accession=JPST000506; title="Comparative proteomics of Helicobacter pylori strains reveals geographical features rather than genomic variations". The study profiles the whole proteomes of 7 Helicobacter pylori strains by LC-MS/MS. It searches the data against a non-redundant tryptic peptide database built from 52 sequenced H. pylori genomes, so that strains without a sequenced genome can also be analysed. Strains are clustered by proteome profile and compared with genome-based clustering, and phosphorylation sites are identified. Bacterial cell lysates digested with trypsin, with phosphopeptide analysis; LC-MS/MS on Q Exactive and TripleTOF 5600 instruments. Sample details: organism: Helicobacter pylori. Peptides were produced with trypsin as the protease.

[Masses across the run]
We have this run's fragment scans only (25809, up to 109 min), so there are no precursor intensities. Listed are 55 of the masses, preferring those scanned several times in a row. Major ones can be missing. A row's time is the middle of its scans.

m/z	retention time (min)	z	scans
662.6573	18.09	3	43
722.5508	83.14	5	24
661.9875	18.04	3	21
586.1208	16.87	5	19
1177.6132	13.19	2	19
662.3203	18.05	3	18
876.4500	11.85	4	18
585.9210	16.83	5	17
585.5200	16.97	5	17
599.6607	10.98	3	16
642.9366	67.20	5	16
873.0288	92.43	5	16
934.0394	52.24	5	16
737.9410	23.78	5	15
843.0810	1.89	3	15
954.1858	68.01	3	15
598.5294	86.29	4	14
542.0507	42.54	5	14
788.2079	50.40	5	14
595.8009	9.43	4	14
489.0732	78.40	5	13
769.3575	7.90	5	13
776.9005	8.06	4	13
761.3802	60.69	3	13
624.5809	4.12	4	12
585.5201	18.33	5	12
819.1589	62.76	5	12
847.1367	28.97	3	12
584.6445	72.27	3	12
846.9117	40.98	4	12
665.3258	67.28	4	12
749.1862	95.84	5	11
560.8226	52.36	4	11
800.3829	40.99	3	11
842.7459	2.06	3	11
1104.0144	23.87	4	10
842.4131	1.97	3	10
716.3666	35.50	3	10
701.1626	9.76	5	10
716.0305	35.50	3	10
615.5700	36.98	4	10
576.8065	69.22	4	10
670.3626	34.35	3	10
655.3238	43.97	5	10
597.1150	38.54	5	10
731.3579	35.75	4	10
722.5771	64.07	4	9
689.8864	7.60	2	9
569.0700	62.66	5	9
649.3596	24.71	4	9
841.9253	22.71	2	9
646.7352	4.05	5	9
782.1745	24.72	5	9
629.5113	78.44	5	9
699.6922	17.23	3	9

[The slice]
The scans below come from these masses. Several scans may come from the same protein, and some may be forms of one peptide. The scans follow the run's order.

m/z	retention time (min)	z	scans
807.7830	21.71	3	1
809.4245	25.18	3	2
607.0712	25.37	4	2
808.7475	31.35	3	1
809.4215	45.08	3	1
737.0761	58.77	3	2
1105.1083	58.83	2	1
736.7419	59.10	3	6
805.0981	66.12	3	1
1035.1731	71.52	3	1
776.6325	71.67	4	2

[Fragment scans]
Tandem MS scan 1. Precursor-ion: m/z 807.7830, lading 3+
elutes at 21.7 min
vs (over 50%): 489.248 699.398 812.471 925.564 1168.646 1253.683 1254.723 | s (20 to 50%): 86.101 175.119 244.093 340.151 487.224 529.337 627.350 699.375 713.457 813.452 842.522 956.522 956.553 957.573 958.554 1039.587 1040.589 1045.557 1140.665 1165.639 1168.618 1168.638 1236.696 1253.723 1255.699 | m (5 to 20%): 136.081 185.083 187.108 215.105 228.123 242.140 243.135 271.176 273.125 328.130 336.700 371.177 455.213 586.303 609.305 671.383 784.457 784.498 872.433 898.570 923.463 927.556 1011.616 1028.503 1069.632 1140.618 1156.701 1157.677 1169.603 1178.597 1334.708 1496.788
Peaks accounted for: 175.119 is y1, 529.337 is y4, 713.457 is y6, 842.522 is y7, 956.553 is y8, 1069.632 is y9, 1253.723 is y11, 1496.788 is y13, 489.248 is b3, 586.303 is b4, 699.398 is b5, 812.471 is b6, 925.564 is b7, 1039.587 is b8, 1168.646 is b9, 271.176 is y2-NH3, 1236.696 is y11-NH3, 958.554 is y17-NH3²⁺, 1334.708 is b11-H2O
Peptide candidates:
1) [Carbamidomethyl]-RFQPILLNEPSINEALQILR (prob. 0.70)
2) another sequence or form (prob. 0.30)

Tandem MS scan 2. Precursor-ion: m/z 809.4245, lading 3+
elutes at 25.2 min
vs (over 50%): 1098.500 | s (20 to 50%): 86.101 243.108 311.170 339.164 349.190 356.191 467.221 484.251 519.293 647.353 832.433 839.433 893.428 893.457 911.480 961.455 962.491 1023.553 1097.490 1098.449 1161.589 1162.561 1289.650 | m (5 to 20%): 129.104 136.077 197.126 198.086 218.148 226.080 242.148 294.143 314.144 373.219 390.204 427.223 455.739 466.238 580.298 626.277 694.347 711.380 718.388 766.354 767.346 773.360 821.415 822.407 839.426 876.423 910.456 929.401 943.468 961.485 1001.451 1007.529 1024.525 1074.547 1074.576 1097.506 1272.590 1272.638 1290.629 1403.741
Peaks accounted for: 218.148 is y2, 349.190 is y3, 519.293 is y5, 647.353 is y6, 718.388 is y7, 832.433 is y8, 961.485 is y9, 1074.547 is y10, 1161.589 is y11, 1289.650 is y12, 243.108 is b2, 356.191 is b3, 484.251 is b4, 711.380 is b6, 839.433 is b7, 1023.553 is b9, 943.468 is y9-H2O, 226.080 is b2-NH3, 339.164 is b3-NH3, 466.238 is b4-H2O, 467.221 is b4-NH3, 694.347 is b6-NH3, 821.415 is b7-H2O, 822.407 is b7-NH3, 242.148 is int. IQ, 314.144 is int. NQA, 962.491 is y9 isotope
Peptide candidates:
1) QNIQLNQALIQSLENAQGLMAK selected as M+1 (prob. 0.50)
2) QNIQLNQALIESLENAQGLMAK (prob. 0.40)
The fragments do not clearly separate these candidates.

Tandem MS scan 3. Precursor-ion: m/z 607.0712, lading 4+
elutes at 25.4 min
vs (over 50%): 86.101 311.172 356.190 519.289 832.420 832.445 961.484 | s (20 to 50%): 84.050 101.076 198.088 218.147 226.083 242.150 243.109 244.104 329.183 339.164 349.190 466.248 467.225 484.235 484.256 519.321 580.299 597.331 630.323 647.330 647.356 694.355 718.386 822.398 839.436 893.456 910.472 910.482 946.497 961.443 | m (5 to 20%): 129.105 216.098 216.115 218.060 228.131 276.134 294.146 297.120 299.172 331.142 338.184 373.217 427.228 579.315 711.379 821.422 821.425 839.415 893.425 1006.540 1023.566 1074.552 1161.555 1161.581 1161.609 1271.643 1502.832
Peaks accounted for: 218.147 is y2, 349.190 is y3, 519.289 is y5, 647.356 is y6, 718.386 is y7, 832.445 is y8, 961.484 is y9, 1074.552 is y10, 1161.581 is y11, 243.109 is b2, 356.190 is b3, 484.256 is b4, 597.331 is b5, 711.379 is b6, 839.436 is b7, 910.472 is b8, 1023.566 is b9, 630.323 is y6-NH3, 1271.643 is y12-H2O, 226.083 is b2-NH3, 338.184 is b3-H2O, 339.164 is b3-NH3, 466.248 is b4-H2O, 467.225 is b4-NH3, 579.315 is b5-H2O, 580.299 is b5-NH3, 694.355 is b6-NH3, 821.425 is b7-H2O, 822.398 is b7-NH3, 893.456 is b8-NH3, 1006.540 is b9-NH3, 198.088 is int. QS-H2O, 216.098 is int. QS, 242.150 is int. IQ, 299.172 is int. QGL, 311.172 is int. IQS-H2O, 329.183 is int. IQS, 427.228 is int. LNQA
Peptide candidates:
1) QNIQLNQALIQSLENAQGLMAK (prob. 0.99)

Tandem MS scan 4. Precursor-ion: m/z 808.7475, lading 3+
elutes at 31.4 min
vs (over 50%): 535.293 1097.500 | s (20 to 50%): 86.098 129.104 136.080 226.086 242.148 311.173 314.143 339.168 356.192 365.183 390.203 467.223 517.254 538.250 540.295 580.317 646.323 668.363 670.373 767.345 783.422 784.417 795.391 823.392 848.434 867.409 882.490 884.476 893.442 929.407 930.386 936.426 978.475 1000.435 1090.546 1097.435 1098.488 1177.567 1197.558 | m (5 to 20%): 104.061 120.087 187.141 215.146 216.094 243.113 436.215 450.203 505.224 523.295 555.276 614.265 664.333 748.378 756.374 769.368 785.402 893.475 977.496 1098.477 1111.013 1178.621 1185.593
Peaks accounted for: 365.183 is y3, 535.293 is y5, 848.434 is y8, 1090.546 is y10, 1177.567 is y11, 226.086 is b2, 339.168 is b3, 467.223 is b4, 580.317 is b5, 893.442 is b8, 646.323 is y6-NH3, 450.203 is b4-NH3, 311.173 is a3, 356.192 is int. NIQ, 86.098 is Imm-L/I
Peptide candidates:
1) [Gln->pyro-Glu]-QNIQLNQALIQSLENAQGLM[Oxidation]AK (prob. 0.90)

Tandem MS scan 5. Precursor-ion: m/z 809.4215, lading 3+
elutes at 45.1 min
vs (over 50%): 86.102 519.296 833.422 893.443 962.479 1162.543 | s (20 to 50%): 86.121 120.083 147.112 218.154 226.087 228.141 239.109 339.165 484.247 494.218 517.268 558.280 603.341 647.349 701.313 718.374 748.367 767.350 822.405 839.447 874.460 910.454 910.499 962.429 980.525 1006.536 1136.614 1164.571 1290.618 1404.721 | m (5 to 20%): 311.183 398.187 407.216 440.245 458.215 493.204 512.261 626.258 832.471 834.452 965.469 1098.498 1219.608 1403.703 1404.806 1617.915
Peaks accounted for: 147.112 is y1, 218.154 is y2, 519.296 is y5, 647.349 is y6, 718.374 is y7, 1290.618 is y12, 1403.703 is y13, 484.247 is b4, 839.447 is b7, 910.454 is b8, 1136.614 is b10, 226.087 is b2-NH3, 339.165 is b3-NH3, 822.405 is b7-NH3, 893.443 is b8-NH3, 1006.536 is b9-NH3
Peptide candidates:
1) QNIQLNQALIESLENAQGLMAK (prob. 0.90)

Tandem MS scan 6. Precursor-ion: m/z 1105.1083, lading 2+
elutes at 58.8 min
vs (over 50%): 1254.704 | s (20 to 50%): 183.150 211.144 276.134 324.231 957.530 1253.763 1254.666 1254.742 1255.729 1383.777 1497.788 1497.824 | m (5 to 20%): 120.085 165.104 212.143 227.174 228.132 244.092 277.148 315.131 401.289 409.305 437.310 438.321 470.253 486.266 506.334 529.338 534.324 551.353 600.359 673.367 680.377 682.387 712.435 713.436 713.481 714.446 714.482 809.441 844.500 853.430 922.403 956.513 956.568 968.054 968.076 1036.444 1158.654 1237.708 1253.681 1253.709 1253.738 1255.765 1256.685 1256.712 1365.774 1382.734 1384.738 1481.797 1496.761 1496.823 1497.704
Peaks accounted for: 401.289 is y3, 714.446 is y6, 957.530 is y8, 1254.704 is y11, 1497.788 is y13, 276.134 is b2, 486.266 is b4, 712.435 is b6, 809.441 is b7-NH3, 315.131 is int. NEA, 437.310 is int. PILL, 551.353 is int. PILLN
Peptide candidates:
1) FQPILLNEPSINEALQ[Deamidated]ILR (prob. 0.20)
2) FQPILLNEPSIN[Deamidated]EALQILR (prob. 0.15)
3) another sequence or form (prob. 0.65)
These differ only in where the modification sits.

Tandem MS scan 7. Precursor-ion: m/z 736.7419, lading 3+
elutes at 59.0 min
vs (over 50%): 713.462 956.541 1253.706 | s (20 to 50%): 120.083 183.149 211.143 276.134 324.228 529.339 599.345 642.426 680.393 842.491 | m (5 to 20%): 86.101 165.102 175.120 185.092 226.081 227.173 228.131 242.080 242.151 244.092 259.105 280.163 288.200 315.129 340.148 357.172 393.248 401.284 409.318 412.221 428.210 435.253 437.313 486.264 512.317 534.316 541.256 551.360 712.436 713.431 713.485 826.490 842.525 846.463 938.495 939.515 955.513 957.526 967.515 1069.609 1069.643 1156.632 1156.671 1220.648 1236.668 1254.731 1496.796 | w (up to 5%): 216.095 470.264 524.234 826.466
Peaks accounted for: 175.120 is y1, 288.200 is y2, 401.284 is y3, 529.339 is y4, 642.426 is y5, 713.462 is y6, 842.525 is y7, 956.541 is y8, 1069.643 is y9, 1156.671 is y10, 1253.706 is y11, 1496.796 is y13, 276.134 is b2, 486.264 is b4, 599.345 is b5, 712.436 is b6, 826.490 is b7, 955.513 is b8, 512.317 is y4-NH3, 939.515 is y8-NH3, 470.264 is y8-NH3²⁺, 1236.668 is y11-NH3, 259.105 is b2-NH3, 938.495 is b8-NH3, 183.149 is int. PI-CO, 185.092 is int. PS, 211.143 is int. PI, 216.095 is int. NE-CO, 226.081 is int. NE-H2O, 227.173 is int. IL, 228.131 is int. LN, 244.092 is int. NE, 315.129 is int. NEA, 324.228 is int. PIL, 357.172 is int. LNE, 428.210 is int. INEA, 541.256 is int. PSINE, 680.393 is int. PILLNE, 120.083 is Imm-F
Peptide candidates:
1) FQPILLNEPSINEALQILR (prob. 0.99)

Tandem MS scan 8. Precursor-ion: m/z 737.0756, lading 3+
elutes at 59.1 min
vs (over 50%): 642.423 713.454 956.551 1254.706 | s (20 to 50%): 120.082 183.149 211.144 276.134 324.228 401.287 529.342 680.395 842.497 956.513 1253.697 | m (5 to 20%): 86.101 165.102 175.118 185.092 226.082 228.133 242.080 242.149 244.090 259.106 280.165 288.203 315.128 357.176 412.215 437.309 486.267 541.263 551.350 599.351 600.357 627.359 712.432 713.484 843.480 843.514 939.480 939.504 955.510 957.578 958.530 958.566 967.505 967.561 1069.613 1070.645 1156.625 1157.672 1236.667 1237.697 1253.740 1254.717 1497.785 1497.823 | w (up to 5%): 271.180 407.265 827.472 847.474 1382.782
Compared with scan 7, this peptide measures about 1.00 Da heavier. Recurring here: scan 7's b6, y1, y2, y3, y4, y5, y6 and y8. Moved by the same mass: scan 7's b7 to 827.472, b8 to 956.513, y13 to 1497.785.
Peaks accounted for: 175.118 is y1, 288.203 is y2, 401.287 is y3, 529.342 is y4, 642.423 is y5, 713.454 is y6, 842.497 is y7, 956.551 is y8, 1253.740 is y11, 627.359 is y11²⁺, 1382.782 is y12, 1497.785 is y13, 967.561 is y17²⁺, 276.134 is b2, 486.267 is b4, 599.351 is b5, 712.432 is b6, 827.472 is b7, 956.513 is b8, 1253.697 is b11, 271.180 is y2-NH3, 958.530 is y17-H2O²⁺, 259.106 is b2-NH3, 939.480 is b8-NH3, 1236.667 is b11-NH3, 183.149 is int. PI-CO, 185.092 is int. PS, 211.144 is int. PI, 226.082 is int. NE-H2O, 228.133 is int. IN, 242.149 is int. LQ, 244.090 is int. NE, 315.128 is int. NEA, 324.228 is int. PIL, 357.176 is int. INE, 412.215 is int. PSIN, 437.309 is int. PILL, 541.263 is int. PSINE, 120.082 is Imm-F
Peptide candidates:
1) FQPILLN[Deamidated]EPSINEALQILR (prob. 0.80)
2) FQPILLNEPSINEALQILR selected as M+1 (prob. 0.10)
Deamidation and a 13C precursor both add about 1 Da.

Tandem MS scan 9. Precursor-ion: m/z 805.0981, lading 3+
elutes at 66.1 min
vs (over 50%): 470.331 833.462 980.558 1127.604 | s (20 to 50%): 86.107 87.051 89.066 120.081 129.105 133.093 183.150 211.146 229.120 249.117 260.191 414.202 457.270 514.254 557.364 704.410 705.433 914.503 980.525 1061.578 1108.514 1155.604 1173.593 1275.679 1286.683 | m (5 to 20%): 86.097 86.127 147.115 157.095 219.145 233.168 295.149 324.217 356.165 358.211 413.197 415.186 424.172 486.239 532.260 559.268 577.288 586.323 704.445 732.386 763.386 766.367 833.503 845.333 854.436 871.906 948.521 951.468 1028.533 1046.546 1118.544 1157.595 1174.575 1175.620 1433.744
Peaks accounted for: 147.115 is y1, 260.191 is y2, 470.331 is y4, 557.364 is y5, 704.445 is y6, 833.462 is y7, 980.558 is y8, 1127.604 is y9, 1173.593 is b11, 1286.683 is b12, 1433.744 is b13, 1155.604 is b11-H2O, 358.211 is int. PLF, 586.323 is int. PLFVE, 86.097 is Imm-L/I, 120.081 is Imm-F
Peptide candidates:
1) KIPLFVESN[Deamidated]GSIFFEFSPILK (prob. 0.75)
2) another sequence or form (prob. 0.25)

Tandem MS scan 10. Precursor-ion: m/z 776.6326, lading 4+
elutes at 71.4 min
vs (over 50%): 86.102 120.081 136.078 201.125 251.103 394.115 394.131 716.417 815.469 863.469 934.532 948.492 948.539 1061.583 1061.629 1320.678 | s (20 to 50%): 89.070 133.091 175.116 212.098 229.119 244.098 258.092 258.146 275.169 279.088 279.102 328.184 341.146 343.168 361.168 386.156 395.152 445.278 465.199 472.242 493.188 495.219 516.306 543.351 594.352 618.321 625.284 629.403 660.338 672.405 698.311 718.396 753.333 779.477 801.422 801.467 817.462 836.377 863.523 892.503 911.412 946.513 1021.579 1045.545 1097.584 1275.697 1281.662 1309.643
Peaks accounted for: 275.169 is y2, 445.278 is y4, 516.306 is y5, 629.403 is y6, 716.417 is y7, 934.532 is y9, 660.338 is y12²⁺, 229.119 is b2, 343.168 is b3, 1309.643 is b12, 258.146 is y2-NH3, 201.125 is a2, 341.146 is int. PNE, 120.081 is Imm-F
Peptide candidates:
1) DLNPNELEDVGLISAGFPC[Carbamidomethyl]QAFSIAGLQK (prob. 0.90)

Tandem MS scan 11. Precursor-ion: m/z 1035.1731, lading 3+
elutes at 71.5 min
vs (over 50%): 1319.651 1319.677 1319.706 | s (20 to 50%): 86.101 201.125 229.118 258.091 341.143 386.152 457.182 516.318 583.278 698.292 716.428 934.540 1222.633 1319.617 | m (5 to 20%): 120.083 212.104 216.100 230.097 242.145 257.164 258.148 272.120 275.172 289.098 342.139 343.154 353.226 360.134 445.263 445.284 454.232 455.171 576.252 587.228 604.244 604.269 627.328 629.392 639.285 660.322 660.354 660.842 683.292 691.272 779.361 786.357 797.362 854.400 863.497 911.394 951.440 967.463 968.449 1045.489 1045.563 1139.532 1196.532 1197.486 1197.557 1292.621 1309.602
The same neutral mass as scan 10, in a different charge state and at about the same time. Recurring here: scan 10's b2, y2, y4, y5, y6, y7, y9 and y12²⁺.
Peaks accounted for: 275.172 is y2, 445.284 is y4, 516.318 is y5, 629.392 is y6, 716.428 is y7, 863.497 is y8, 934.540 is y9, 1222.633 is y11, 1319.677 is y12, 660.354 is y12²⁺, 229.118 is b2, 683.292 is b6, 1139.532 is b10, 1196.532 is b11, 1309.602 is b12, 258.148 is y2-NH3, 1045.563 is y10-NH3, 779.361 is b7-NH3, 1292.621 is b12-NH3, 201.125 is a2, 216.100 is int. SAG, 341.143 is int. PNE, 360.134 is int. C[Carbamidomethyl]QA, 386.152 is int. PC[Carbamidomethyl]Q, 454.232 is int. PNEL, 120.083 is Imm-F
Peptide candidates:
1) DLNPNELEDVGLISAGFPC[Carbamidomethyl]QAFSIAGLQK (prob. 0.99)

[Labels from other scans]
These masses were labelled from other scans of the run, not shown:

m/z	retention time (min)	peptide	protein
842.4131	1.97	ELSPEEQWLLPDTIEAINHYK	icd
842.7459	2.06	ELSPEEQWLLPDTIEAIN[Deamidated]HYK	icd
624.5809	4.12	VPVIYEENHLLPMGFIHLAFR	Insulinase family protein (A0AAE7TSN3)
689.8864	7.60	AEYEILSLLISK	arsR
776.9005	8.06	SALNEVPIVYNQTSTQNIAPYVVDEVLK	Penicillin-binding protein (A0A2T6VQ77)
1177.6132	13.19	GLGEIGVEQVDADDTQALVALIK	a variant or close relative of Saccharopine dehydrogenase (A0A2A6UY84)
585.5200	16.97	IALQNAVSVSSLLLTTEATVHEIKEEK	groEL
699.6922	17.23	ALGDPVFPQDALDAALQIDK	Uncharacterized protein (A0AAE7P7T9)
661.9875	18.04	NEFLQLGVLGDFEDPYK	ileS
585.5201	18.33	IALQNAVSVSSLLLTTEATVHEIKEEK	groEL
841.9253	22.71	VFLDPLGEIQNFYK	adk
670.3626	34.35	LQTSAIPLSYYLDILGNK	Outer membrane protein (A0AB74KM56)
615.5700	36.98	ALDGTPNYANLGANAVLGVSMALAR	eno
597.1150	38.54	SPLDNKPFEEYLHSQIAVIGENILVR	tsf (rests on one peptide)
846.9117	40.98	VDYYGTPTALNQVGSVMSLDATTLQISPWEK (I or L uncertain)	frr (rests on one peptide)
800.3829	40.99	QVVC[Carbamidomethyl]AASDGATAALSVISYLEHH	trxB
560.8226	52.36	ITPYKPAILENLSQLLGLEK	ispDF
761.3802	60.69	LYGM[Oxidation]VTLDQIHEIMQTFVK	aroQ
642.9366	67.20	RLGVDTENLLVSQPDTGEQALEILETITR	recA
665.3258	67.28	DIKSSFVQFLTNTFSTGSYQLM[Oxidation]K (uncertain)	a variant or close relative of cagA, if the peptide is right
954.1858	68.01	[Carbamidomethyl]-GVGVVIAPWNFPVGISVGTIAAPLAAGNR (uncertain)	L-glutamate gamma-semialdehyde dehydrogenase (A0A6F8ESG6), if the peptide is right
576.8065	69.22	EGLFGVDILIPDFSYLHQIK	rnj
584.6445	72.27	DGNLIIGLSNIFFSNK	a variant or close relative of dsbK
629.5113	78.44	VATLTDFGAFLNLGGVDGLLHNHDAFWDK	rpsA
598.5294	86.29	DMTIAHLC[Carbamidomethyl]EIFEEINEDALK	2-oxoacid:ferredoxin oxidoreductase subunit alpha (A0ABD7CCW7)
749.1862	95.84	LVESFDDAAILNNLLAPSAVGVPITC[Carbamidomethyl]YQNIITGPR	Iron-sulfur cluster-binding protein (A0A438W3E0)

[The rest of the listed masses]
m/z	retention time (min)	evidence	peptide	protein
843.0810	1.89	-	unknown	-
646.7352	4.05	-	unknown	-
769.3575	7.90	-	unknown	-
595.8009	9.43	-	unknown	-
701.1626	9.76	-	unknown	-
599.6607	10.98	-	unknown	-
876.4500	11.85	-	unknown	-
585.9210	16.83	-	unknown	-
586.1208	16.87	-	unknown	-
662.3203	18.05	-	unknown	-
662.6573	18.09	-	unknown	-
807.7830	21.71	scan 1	[Carbamidomethyl]-RFQPILLNEPSINEALQILR (uncertain)	clpB, if the peptide is right
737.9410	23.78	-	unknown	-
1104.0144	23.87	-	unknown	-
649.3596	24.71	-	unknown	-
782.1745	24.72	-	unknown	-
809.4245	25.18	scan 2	QNIQLNQALIQSLENAQGLMAK selected as M+1 (only a guess)	clpB, if the peptide is right
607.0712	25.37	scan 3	QNIQLNQALIQSLENAQGLMAK	clpB
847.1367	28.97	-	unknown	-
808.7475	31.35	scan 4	[Gln->pyro-Glu]-QNIQLNQALIQSLENAQGLM[Oxidation]AK	clpB
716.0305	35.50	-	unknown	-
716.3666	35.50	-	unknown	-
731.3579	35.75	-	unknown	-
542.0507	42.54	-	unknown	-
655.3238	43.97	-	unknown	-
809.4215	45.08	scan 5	QNIQLNQALIESLENAQGLMAK	clpB (or a close relative)
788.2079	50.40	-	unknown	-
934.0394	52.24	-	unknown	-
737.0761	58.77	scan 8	FQPILLN[Deamidated]EPSINEALQILR (uncertain)	clpB
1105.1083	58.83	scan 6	FQPILLNEPSINEALQ[Deamidated]ILR (only a guess)	clpB, if the peptide is right
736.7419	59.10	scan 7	FQPILLNEPSINEALQILR	clpB
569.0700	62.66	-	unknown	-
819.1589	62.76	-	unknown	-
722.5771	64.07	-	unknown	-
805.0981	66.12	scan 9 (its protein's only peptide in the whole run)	KIPLFVESN[Deamidated]GSIFFEFSPILK (uncertain)	queE, if the peptide is right (rests on one peptide)
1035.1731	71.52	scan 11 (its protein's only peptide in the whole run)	DLNPNELEDVGLISAGFPC[Carbamidomethyl]QAFSIAGLQK	DNA (cytosine-5-)-methyltransferase (A0AAE7PII2) (rests on one peptide)
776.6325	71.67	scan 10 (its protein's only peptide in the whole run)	DLNPNELEDVGLISAGFPC[Carbamidomethyl]QAFSIAGLQK	DNA (cytosine-5-)-methyltransferase (A0AAE7PII2) (rests on one peptide)
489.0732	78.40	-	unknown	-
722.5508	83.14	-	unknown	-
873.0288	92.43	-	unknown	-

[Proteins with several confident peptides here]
- Scans 3, 4, 5, 7 and 8: 3 peptides of Chaperone protein ClpB (clpB, P71404). These scans cover residues 81-102 and 330-348 of its 856 residues. 1 of the peptides could also come from a close relative. Scans 1, 2 and 6 may belong here too.